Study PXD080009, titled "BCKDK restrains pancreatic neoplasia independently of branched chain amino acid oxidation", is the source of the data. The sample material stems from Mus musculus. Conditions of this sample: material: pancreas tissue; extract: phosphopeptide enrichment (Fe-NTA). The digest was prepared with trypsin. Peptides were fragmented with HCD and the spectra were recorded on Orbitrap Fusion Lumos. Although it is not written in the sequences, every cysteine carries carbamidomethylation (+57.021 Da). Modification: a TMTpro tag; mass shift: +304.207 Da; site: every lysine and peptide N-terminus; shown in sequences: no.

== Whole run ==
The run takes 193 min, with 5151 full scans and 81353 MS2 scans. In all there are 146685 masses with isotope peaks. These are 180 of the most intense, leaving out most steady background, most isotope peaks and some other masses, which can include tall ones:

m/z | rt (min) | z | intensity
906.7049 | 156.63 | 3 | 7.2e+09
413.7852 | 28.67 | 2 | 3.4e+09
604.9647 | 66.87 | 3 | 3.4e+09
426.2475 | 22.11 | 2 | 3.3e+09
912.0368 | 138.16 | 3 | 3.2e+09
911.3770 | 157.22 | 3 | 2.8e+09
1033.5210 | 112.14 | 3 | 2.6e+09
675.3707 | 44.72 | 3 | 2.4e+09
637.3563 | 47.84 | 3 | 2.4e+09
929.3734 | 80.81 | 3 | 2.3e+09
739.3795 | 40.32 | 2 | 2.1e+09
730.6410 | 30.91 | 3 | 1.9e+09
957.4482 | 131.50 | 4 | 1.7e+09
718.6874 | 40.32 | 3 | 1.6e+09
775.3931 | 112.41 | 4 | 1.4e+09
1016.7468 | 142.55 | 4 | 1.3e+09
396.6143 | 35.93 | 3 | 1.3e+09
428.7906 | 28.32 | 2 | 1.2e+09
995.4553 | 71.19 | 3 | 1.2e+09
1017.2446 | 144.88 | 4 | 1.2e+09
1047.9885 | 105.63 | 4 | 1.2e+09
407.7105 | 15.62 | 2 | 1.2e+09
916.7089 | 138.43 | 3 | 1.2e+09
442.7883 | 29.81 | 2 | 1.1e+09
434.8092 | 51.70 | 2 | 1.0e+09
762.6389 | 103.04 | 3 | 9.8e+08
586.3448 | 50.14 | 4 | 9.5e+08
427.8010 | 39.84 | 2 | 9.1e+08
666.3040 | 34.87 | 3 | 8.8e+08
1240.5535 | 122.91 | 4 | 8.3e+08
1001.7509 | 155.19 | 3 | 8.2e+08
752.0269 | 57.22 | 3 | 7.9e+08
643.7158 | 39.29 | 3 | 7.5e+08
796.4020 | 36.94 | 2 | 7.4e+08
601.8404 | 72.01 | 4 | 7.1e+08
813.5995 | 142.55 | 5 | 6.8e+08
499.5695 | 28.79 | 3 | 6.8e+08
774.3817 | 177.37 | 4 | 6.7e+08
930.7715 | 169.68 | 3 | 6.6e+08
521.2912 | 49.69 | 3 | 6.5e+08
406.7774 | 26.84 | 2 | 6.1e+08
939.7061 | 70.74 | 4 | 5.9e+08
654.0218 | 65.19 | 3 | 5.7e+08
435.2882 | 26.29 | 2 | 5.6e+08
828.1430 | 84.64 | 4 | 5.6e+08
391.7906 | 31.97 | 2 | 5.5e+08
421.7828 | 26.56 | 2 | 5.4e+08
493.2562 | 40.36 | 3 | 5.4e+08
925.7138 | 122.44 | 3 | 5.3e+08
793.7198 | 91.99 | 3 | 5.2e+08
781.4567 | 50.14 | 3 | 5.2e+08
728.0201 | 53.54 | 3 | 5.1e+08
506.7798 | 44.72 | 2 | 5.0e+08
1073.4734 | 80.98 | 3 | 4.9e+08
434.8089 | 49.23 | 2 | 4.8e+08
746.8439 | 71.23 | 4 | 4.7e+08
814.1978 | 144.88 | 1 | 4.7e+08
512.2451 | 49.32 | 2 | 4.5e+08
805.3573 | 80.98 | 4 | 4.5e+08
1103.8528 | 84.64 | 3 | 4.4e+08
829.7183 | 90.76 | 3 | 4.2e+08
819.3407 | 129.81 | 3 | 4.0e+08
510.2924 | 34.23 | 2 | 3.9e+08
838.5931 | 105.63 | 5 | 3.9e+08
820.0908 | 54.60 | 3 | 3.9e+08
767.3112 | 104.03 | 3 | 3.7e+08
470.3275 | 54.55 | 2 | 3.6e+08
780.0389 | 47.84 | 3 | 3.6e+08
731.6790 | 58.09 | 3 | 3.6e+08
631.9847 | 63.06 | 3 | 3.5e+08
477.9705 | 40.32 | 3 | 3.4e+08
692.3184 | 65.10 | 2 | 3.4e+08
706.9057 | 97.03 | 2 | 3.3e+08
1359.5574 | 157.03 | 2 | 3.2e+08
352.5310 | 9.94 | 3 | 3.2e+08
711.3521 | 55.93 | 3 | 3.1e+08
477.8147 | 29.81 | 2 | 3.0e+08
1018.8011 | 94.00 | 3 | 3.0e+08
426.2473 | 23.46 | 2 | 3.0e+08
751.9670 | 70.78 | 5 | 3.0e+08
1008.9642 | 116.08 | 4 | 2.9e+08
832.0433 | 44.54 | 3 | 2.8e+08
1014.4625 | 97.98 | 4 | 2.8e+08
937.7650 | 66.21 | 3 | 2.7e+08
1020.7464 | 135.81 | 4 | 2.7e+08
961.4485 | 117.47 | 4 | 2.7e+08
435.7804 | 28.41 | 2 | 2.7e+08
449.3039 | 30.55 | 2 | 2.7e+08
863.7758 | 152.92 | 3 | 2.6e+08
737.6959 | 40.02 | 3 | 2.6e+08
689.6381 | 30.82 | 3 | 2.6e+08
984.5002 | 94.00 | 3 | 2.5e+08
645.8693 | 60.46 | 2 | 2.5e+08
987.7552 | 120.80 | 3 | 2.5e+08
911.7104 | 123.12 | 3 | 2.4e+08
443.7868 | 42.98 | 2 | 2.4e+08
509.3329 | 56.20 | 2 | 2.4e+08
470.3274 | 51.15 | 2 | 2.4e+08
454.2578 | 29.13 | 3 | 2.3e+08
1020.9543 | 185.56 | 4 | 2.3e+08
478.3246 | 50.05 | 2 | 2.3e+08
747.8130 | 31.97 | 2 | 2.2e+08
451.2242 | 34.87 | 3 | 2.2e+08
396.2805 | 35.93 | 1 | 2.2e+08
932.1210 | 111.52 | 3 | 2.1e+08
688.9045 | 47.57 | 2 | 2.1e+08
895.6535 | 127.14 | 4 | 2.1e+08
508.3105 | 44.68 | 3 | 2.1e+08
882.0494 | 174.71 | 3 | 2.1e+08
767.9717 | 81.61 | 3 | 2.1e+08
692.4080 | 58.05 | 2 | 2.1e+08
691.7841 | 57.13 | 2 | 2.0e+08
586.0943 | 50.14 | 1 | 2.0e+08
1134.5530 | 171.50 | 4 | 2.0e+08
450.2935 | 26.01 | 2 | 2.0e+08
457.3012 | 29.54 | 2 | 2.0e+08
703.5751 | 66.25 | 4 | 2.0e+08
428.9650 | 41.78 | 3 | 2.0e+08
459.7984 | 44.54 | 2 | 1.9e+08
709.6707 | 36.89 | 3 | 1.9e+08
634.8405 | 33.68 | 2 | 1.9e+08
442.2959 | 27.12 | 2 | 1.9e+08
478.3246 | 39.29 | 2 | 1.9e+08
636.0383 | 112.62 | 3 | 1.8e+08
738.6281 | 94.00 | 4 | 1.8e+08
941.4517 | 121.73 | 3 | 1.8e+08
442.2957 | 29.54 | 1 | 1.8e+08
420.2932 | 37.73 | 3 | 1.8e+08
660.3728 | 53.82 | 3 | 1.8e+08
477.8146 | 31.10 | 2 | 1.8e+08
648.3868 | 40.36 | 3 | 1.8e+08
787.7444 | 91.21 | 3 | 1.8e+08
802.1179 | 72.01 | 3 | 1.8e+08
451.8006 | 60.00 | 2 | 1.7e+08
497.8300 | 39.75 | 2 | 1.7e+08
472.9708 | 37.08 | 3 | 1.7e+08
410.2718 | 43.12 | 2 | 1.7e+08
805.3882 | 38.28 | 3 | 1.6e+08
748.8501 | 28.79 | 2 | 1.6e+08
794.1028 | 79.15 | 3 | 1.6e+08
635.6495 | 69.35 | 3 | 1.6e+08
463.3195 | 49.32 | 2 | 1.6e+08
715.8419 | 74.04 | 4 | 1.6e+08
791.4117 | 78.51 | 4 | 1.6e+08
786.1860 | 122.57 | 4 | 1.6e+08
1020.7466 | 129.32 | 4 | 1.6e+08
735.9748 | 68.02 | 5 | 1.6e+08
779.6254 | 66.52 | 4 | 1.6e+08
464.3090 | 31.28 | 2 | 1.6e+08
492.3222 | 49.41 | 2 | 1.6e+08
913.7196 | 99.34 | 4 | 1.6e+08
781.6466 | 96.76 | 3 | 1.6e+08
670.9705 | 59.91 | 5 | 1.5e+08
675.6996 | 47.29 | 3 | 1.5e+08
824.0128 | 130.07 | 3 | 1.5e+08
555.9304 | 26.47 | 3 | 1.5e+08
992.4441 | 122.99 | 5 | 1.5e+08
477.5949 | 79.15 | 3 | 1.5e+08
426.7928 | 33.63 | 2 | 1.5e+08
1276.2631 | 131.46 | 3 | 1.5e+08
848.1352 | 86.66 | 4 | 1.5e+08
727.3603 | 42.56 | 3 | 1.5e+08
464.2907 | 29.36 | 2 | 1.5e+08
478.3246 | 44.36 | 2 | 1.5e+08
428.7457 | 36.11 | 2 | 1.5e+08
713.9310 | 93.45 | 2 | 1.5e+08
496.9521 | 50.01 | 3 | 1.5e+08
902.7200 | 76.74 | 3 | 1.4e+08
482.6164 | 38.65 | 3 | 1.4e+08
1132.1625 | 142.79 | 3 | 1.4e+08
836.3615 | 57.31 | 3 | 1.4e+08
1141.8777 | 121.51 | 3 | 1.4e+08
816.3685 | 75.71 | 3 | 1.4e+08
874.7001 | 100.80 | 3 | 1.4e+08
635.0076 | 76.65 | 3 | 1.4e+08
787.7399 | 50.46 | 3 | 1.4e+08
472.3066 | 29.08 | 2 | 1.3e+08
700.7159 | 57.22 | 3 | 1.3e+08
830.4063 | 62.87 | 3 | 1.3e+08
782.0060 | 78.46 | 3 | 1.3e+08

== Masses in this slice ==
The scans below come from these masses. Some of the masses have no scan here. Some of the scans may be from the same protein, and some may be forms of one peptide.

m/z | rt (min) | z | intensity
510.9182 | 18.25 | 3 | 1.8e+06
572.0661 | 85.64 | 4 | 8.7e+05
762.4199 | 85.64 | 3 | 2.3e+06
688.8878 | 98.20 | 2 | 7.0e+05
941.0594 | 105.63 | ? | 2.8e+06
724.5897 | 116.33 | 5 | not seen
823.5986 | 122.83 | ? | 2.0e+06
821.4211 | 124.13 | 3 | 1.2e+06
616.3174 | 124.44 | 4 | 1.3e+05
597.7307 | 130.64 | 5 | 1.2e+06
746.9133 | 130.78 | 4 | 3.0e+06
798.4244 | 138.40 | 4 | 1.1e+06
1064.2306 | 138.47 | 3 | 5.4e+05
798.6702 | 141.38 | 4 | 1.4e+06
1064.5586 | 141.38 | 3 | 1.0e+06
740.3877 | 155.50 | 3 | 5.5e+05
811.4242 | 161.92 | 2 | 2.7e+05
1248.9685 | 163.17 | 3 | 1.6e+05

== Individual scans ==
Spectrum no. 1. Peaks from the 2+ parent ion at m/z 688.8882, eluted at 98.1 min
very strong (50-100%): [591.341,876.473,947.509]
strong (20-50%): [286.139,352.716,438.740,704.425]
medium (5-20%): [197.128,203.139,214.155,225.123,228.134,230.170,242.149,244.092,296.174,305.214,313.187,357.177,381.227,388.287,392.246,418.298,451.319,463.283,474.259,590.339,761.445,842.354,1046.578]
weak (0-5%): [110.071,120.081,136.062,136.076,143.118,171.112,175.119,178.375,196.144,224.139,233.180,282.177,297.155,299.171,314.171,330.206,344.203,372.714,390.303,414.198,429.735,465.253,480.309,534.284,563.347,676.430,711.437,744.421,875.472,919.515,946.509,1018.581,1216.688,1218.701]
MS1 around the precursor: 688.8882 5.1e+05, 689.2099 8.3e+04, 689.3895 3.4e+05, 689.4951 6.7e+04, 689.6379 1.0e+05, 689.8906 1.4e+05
Likeliest peptide: SAQLGDAVQLA
Confidence: 99%
Fragment annotation: 203.139 y2, 392.246 b1, 463.283 b2, 591.341 b3, 704.425 b4, 761.445 b5, 876.473 b6, 947.509 b7, 1046.578 b8, 313.187 y3-H2O, 314.171 y3-NH3, 744.421 b5-NH3, 563.347 a3, 676.430 a4, 919.515 a7, 1018.581 a8, 143.118 internal LG-CO, 171.112 internal LG, 214.155 internal QL-CO, 228.134 internal VQ, 242.149 internal QL, 244.092 internal GDA, 286.139 internal LGD, 299.171 internal QLG, 357.177 internal LGDA, 414.198 internal QLGD, 305.214 tag ion

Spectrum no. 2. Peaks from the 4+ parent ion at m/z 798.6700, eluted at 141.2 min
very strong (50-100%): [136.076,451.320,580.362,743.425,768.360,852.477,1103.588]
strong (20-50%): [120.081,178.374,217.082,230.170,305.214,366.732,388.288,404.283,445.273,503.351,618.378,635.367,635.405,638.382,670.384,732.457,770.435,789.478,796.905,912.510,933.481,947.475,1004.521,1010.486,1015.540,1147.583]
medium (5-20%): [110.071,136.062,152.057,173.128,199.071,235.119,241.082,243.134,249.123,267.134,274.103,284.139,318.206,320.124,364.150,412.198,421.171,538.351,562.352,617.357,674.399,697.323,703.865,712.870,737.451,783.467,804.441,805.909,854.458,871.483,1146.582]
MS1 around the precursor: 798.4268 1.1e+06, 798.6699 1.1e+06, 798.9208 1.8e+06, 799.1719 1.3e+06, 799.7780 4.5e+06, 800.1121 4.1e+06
Likeliest peptide: VVN[Deamidated]GEEAVPHSWPWQVSLQYEK
Confidence: 99%
Fragment annotation: 451.320 y1, 580.362 y2, 743.425 y3, 871.483 y4, 404.283 b1, 503.351 b2, 618.378 b3, 804.441 b5, 933.481 b6, 1004.521 b7, 1103.588 b8, 712.870 b11(2+), 805.909 b12(2+), 947.475 b14(2+), 562.352 y2-H2O, 854.458 y4-NH3, 703.865 b11-H2O(2+), 796.905 b12-H2O(2+), 412.198 internal PWQ, 421.171 internal QYE, 110.071 imm H, 136.076 imm Y, 305.214 tag ion

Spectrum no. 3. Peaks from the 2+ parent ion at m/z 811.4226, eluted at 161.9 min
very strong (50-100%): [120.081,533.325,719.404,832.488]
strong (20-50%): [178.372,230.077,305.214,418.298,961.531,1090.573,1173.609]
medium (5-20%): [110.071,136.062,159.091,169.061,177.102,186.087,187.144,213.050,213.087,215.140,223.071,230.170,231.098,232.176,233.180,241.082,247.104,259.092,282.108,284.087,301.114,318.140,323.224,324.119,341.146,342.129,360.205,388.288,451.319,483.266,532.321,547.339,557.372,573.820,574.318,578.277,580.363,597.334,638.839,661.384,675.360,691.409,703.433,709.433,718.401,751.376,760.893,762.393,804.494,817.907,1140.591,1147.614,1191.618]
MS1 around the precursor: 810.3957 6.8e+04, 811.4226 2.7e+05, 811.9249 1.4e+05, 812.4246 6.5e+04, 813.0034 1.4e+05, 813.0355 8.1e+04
Likeliest peptide: IDWIEETIANN
Confidence: 99%
Fragment annotation: 247.104 y2, 318.140 y3, 418.298 b1, 533.325 b2, 719.404 b3, 832.488 b4, 961.531 b5, 1090.573 b6, 1191.618 b7, 230.077 y2-NH3, 301.114 y3-NH3, 1173.609 b7-H2O, 691.409 a3, 804.494 a4, 186.087 internal AN, 187.144 internal TI-CO, 213.087 internal ET-H2O, 215.140 internal TI, 231.098 internal ET, 241.082 internal EE-H2O, 259.092 internal EE, 159.091 imm W, 305.214 tag ion

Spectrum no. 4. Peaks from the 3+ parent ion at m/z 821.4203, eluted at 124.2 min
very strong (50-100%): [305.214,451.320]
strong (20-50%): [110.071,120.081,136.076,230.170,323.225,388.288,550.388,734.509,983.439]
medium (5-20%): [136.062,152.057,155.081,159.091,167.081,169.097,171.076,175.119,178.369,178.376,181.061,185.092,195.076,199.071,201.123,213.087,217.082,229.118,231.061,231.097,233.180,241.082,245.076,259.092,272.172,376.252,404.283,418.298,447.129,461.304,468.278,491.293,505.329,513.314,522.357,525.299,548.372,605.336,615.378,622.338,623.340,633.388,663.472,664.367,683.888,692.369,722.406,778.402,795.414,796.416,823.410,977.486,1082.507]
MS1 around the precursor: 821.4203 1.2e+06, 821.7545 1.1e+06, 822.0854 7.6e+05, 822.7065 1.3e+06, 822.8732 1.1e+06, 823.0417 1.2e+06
Likeliest peptide: WNSMCVSCGNDIALVK
Confidence: 99%
Fragment annotation: 451.320 y1, 550.388 y2, 663.472 y3, 734.509 y4, 491.293 b1, 605.336 b2, 692.369 b3, 823.410 b4, 983.439 b5, 1082.507 b6, 977.486 y15-H2O(2+), 664.367 a3, 795.414 a4, 447.129 internal CGND, 159.091 imm W, 305.214 tag ion

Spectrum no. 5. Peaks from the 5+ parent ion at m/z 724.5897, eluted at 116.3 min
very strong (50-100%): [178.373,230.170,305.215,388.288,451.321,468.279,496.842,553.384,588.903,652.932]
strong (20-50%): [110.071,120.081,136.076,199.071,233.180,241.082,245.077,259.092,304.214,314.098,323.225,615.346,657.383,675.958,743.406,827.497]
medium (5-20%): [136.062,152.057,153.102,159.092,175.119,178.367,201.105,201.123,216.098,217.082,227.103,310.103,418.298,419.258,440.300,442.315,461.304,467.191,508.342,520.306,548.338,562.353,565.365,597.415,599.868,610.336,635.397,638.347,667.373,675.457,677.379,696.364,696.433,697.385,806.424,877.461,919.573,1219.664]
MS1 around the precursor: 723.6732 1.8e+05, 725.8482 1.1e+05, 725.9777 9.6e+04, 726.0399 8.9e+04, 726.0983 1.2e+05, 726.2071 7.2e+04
Likeliest peptide: unidentified

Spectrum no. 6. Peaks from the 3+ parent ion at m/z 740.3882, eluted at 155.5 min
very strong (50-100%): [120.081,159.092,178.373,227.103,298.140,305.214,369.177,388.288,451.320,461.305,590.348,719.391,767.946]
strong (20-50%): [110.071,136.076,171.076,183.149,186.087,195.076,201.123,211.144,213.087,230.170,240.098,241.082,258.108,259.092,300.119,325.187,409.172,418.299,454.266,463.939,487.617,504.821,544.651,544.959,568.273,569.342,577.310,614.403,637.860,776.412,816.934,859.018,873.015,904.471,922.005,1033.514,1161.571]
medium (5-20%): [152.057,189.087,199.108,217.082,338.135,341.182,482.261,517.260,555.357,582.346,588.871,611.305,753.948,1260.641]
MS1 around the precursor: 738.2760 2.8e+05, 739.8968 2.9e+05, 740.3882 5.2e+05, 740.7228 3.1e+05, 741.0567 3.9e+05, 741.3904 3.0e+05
Likeliest peptide: GVEEGQEQVIPINAGDLF
Confidence: 90%
Fragment annotation: 461.305 b2, 590.348 b3, 719.391 b4, 776.412 b5, 904.471 b6, 1033.514 b7, 1161.571 b8, 1260.641 b9, 120.081 imm F, 305.214 tag ion

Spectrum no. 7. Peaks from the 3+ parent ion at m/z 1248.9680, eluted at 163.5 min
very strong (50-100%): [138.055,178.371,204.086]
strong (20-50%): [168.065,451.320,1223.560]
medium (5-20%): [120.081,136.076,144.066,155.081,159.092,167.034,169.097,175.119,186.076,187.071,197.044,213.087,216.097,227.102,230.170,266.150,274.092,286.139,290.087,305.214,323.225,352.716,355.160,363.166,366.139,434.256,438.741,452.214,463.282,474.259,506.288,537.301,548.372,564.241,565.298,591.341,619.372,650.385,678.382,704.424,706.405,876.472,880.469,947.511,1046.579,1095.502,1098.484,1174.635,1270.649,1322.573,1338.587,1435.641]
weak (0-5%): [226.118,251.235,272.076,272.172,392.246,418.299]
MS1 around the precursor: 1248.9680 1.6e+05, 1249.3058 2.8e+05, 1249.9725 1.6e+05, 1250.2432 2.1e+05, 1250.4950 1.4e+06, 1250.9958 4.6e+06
Likeliest peptide: SAQLGDAVQLACLPPAGEILPN[Deamidated]GAPCYISGWGR at M+1
Confidence: 90%
Fragment annotation: 175.119 y1, 1095.502 y9, 1223.560 y11, 1338.587 y12, 1435.641 y13, 392.246 b1, 463.282 b2, 591.341 b3, 704.424 b4, 876.472 b6, 947.511 b7, 1046.579 b8, 1174.635 b9, 226.118 internal PAG, 266.150 internal PPA, 286.139 internal LGD, 355.160 internal PAGE, 452.214 internal PPAGE, 565.298 internal PPAGEI, 136.076 imm Y, 159.092 imm W, 305.214 tag ion

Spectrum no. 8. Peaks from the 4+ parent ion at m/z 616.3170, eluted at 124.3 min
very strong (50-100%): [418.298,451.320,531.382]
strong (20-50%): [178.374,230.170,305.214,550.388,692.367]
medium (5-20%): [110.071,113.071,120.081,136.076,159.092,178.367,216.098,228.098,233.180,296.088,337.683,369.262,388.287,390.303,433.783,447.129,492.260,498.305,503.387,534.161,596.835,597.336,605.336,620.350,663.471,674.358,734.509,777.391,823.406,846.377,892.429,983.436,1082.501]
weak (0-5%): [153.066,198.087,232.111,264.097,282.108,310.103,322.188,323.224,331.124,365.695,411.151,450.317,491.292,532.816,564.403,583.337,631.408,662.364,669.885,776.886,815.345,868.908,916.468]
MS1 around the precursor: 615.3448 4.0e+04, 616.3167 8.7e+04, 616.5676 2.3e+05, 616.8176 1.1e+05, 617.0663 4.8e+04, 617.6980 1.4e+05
The same neutral mass as scan 4, in a different charge state and at about the same time. Recurring here: scan 4's b3, b4, b5, b6, y1, y2, y3 and y4.
Likeliest peptide: WNSMCVSCGNDIALVK
Confidence: 99%
Fragment annotation: 451.320 y1, 550.388 y2, 663.471 y3, 734.509 y4, 491.292 b1, 605.336 b2, 692.367 b3, 823.406 b4, 983.436 b5, 1082.501 b6, 674.358 b3-H2O, 447.129 internal CGND, 159.092 imm W, 305.214 tag ion

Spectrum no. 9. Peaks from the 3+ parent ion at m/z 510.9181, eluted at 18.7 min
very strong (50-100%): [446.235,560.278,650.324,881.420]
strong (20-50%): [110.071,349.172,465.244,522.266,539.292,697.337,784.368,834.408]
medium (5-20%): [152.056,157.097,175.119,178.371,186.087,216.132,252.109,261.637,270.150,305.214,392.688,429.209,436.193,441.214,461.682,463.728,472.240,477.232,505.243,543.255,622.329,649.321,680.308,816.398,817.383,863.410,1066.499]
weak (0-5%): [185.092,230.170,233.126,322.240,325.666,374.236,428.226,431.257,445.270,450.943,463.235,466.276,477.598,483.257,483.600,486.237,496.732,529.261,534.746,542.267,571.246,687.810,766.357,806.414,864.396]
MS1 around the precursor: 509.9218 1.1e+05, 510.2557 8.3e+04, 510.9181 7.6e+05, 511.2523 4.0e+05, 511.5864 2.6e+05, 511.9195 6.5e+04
Likeliest peptide: CGQPSHNPSSR
Confidence: 99%
Fragment annotation: 175.119 y1, 446.235 y4, 560.278 y5, 697.337 y6, 349.172 y6(2+), 784.368 y7, 392.688 y7(2+), 881.420 y8, 441.214 y8(2+), 505.243 y9(2+), 1066.499 y10, 465.244 b1, 522.266 b2, 650.324 b3, 834.408 b5, 486.237 b6(2+), 543.255 b7(2+), 428.226 y4-H2O, 429.209 y4-NH3, 542.267 y5-H2O, 680.308 y6-NH3, 766.357 y7-H2O, 863.410 y8-H2O, 864.396 y8-NH3, 496.732 y9-NH3(2+), 816.398 b5-H2O, 817.383 b5-NH3, 477.232 b6-H2O(2+), 534.746 b7-NH3(2+), 622.329 a3, 806.414 a5, 157.097 internal PS-CO, 185.092 internal PS, 186.087 internal GQ, 252.109 internal HN, 436.193 internal PSHN, 110.071 imm H, 305.214 tag ion

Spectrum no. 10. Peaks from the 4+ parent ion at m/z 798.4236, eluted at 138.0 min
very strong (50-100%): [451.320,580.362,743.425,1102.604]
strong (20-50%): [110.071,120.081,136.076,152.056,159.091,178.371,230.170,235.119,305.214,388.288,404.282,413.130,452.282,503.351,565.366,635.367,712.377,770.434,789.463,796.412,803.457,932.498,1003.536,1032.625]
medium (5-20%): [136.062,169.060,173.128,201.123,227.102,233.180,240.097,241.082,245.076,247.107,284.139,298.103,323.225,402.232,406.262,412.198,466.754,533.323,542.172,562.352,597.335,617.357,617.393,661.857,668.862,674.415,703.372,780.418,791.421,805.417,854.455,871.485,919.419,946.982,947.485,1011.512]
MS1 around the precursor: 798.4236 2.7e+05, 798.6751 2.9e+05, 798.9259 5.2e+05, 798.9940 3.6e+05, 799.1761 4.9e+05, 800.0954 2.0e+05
Against scan 2, the neutral mass is about 0.99 Da lighter. Recurring here: scan 2's b1, b2, y1, y2, y3 and y4. Shifted by that mass: scan 2's b3 to 617.393, b5 to 803.457, b6 to 932.498, b7 to 1003.536, b8 to 1102.604.
Likeliest peptide: VVNGEEAVPHSWPWQVSLQYEK
Confidence: 99%
Fragment annotation: 451.320 y1, 580.362 y2, 743.425 y3, 871.485 y4, 404.282 b1, 503.351 b2, 617.393 b3, 674.415 b4, 803.457 b5, 932.498 b6, 1003.536 b7, 1102.604 b8, 668.862 b10(2+), 712.377 b11(2+), 805.417 b12(2+), 946.982 b14(2+), 562.352 y2-H2O, 854.455 y4-NH3, 703.372 b11-H2O(2+), 796.412 b12-H2O(2+), 173.128 internal SL-CO, 201.123 internal SL, 235.119 internal PH, 284.139 internal WP, 412.198 internal PWQ, 110.071 imm H, 136.076 imm Y, 159.091 imm W, 305.214 tag ion, 947.485 b14(2+)+i

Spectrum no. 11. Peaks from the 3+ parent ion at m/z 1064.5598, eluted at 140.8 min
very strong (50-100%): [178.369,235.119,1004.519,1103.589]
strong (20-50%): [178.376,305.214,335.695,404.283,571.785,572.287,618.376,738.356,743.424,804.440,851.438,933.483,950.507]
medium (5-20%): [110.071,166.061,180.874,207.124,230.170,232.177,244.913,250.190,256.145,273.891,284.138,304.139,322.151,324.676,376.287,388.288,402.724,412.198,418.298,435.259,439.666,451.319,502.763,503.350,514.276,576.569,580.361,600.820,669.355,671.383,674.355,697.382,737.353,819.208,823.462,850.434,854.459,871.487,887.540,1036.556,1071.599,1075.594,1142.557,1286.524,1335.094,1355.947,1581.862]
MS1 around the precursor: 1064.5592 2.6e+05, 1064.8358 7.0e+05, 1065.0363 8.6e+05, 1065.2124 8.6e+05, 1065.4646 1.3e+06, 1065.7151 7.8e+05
The same neutral mass as scan 2, at another charge and at about the same time. Recurring here: scan 2's b5, b6, b7, b8, y1, y2, y3 and y4.
Likeliest peptide: VVN[Deamidated]GEEAVPHSWPWQVSLQYEK
Confidence: 99%
Fragment annotation: 451.319 y1, 580.361 y2, 743.424 y3, 871.487 y4, 1071.599 y6, 1581.862 y10, 404.283 b1, 503.350 b2, 618.376 b3, 804.440 b5, 933.483 b6, 1004.519 b7, 1103.589 b8, 669.355 b10(2+), 854.459 y4-NH3, 376.287 a1, 1075.594 a8, 304.139 internal PHS-H2O, 322.151 internal PHS, 412.198 internal PWQ, 110.071 imm H, 305.214 tag ion

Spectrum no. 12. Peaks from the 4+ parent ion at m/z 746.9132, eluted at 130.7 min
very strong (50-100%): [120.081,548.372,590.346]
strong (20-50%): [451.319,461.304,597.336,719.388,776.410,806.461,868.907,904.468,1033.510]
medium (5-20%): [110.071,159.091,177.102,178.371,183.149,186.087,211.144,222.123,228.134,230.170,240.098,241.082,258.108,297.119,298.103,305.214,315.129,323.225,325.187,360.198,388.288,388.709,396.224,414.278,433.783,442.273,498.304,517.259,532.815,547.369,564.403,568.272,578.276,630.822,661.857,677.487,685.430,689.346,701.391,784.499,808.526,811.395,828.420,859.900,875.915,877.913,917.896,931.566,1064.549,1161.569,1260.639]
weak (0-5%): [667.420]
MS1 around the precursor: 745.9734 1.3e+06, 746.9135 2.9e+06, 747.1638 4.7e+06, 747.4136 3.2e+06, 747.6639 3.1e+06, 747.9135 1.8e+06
Compared with scan 6, the neutral mass is about 765.48 Da heavier. Shared peaks include scan 6's b2, b3, b4, b5, b6, b7, b8 and b9.
Likeliest peptide: GVEEGQEQVIPINAGDLFVHPK
Confidence: 99%
Fragment annotation: 451.319 y1, 548.372 y2, 685.430 y3, 784.499 y4, 931.566 y5, 701.391 y10(2+), 806.461 y12(2+), 461.304 b2, 590.346 b3, 719.388 b4, 776.410 b5, 904.468 b6, 1033.510 b7, 1161.569 b8, 1260.639 b9, 667.420 y3-H2O, 183.149 internal IP-CO, 186.087 internal GQ, 211.144 internal IP, 228.134 internal QV, 240.098 internal QE-H2O, 258.108 internal QE, 297.119 internal EGQ-H2O, 315.129 internal EGQ, 325.187 internal PIN, 396.224 internal PINA, 568.272 internal PINAGD, 110.071 imm H, 120.081 imm F, 305.214 tag ion

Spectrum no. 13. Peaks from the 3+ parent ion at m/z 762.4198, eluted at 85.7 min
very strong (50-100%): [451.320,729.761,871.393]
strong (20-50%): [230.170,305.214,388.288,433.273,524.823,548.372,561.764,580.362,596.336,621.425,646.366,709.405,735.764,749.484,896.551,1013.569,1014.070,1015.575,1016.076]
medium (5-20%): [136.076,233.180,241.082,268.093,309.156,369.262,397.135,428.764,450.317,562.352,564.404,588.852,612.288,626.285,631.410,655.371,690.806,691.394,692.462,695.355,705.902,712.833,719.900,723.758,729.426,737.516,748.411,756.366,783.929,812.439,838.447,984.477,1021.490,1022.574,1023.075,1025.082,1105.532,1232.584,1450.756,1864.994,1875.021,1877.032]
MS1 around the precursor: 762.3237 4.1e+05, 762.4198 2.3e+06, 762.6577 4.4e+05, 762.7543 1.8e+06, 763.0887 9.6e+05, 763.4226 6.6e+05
Likeliest peptide: KAGGGS[Phospho]QDFGAGLK
Confidence: 99%
Fragment annotation: 451.320 y1, 564.404 y2, 621.425 y3, 692.462 y4, 749.484 y5, 896.551 y6, 737.516 b1, 369.262 b1(2+), 695.355 b8(2+), 1450.756 y13-H3PO4, 524.823 b6-H3PO4(2+), 588.852 b7-H3PO4(2+), 646.366 b8-H3PO4(2+), 719.900 b9-H3PO4(2+), 748.411 b10-H3PO4(2+), 783.929 b11-H3PO4(2+), 812.439 b12-H3PO4(2+), 729.761 precursor-H3PO4(3+), 305.214 tag ion

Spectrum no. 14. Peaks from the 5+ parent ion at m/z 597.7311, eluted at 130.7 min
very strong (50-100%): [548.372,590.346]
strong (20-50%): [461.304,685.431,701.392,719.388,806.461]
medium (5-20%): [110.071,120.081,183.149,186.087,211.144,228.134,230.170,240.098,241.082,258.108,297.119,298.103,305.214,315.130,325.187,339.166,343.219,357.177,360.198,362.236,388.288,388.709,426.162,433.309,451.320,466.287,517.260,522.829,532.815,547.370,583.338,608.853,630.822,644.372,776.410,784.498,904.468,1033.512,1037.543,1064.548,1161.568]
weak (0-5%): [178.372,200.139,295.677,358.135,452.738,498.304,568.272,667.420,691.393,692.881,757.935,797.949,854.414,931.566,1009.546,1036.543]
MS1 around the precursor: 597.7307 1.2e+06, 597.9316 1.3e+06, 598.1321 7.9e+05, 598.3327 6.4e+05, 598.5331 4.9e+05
The same neutral mass as scan 12, at another charge and at about the same time. Shared peaks include that scan's b8, y1, y2, y3, y4, y5, y10(2+) and y12(2+).
Likeliest peptide: GVEEGQEQVIPINAGDLFVHPK
Confidence: 99%
Fragment annotation: 451.320 y1, 548.372 y2, 685.431 y3, 343.219 y3(2+), 784.498 y4, 931.566 y5, 466.287 y5(2+), 522.829 y6(2+), 608.853 y8(2+), 644.372 y9(2+), 701.392 y10(2+), 757.935 y11(2+), 806.461 y12(2+), 362.236 b1, 461.304 b2, 590.346 b3, 719.388 b4, 776.410 b5, 904.468 b6, 1033.512 b7, 1161.568 b8, 667.420 y3-H2O, 692.881 y10-NH3(2+), 797.949 y12-NH3(2+), 433.309 a2, 691.393 a4, 183.149 internal IP-CO, 186.087 internal GQ, 200.139 internal QV-CO, 211.144 internal IP, 228.134 internal QV, 240.098 internal QE-H2O, 258.108 internal QE, 297.119 internal EGQ-H2O, 315.130 internal EGQ, 325.187 internal PIN, 339.166 internal EQV-H2O, 357.177 internal EQV, 358.135 internal NAGD, 568.272 internal PINAGD, 110.071 imm H, 120.081 imm F, 305.214 tag ion

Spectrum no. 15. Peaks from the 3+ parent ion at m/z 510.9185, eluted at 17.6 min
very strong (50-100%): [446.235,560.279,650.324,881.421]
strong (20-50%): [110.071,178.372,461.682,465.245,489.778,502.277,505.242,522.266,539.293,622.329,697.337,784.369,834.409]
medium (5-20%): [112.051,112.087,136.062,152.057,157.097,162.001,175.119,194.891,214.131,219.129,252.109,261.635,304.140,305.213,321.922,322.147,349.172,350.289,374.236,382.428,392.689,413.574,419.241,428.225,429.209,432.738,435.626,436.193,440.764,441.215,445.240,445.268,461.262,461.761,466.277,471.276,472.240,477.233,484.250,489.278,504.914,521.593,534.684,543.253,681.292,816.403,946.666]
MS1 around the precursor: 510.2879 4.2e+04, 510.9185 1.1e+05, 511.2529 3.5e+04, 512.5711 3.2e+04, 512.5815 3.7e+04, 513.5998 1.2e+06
The same precursor as scan 9. Recurring here: that scan's y5, y6, y6(2+), y7, y7(2+), y8, y8(2+) and y9(2+).
Likeliest peptide: CGQPSHNPSSR
Confidence: 99%
Fragment annotation: 175.119 y1, 446.235 y4, 560.279 y5, 697.337 y6, 349.172 y6(2+), 784.369 y7, 392.689 y7(2+), 881.421 y8, 441.215 y8(2+), 505.242 y9(2+), 465.245 b1, 522.266 b2, 650.324 b3, 834.409 b5, 543.253 b7(2+), 428.225 y4-H2O, 429.209 y4-NH3, 816.403 b5-H2O, 477.233 b6-H2O(2+), 622.329 a3, 504.914 precursor-H2O(3+), 252.109 internal HN, 436.193 internal PSHN, 110.071 imm H, 112.087 imm R-NH3, 305.213 tag ion

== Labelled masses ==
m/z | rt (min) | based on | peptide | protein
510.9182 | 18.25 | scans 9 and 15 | CGQPSHNPSSR | Cela3b
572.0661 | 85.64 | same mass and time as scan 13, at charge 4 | KAGGGS[Phospho]QDFGAGLK | St14
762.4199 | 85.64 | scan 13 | KAGGGS[Phospho]QDFGAGLK | St14
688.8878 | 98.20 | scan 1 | SAQLGDAVQLA | Cela3b
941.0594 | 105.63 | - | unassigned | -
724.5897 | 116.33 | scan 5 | unassigned | -
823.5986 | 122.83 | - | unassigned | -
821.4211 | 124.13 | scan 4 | WNSMCVSCGNDIALVK | Cela3b
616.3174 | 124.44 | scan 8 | WNSMCVSCGNDIALVK | Cela3b
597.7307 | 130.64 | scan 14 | GVEEGQEQVIPINAGDLFVHPK | Cela3b
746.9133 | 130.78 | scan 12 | GVEEGQEQVIPINAGDLFVHPK | Cela3b
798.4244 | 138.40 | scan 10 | VVNGEEAVPHSWPWQVSLQYEK | Cela3b
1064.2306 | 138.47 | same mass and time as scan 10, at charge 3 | VVNGEEAVPHSWPWQVSLQYEK | Cela3b
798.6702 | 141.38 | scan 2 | VVN[Deamidated]GEEAVPHSWPWQVSLQYEK | Cela3b
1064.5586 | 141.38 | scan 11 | VVN[Deamidated]GEEAVPHSWPWQVSLQYEK | Cela3b
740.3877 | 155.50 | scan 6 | GVEEGQEQVIPINAGDLF | Cela3b
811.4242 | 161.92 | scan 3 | IDWIEETIANN | Cela3b
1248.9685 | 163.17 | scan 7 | SAQLGDAVQLACLPPAGEILPN[Deamidated]GAPCYISGWGR at M+1 | Cela3b

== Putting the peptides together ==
- Scans 1, 2, 3, 4, 6, 7, 8, 9, 10, 11, 12, 14 and 15: 8 peptides of Chymotrypsin-like elastase family member 3B (Cela3b, Q9CQ52). These scans cover residues 17-49, 90-127, 131-163 and 259-269 of its 269 residues.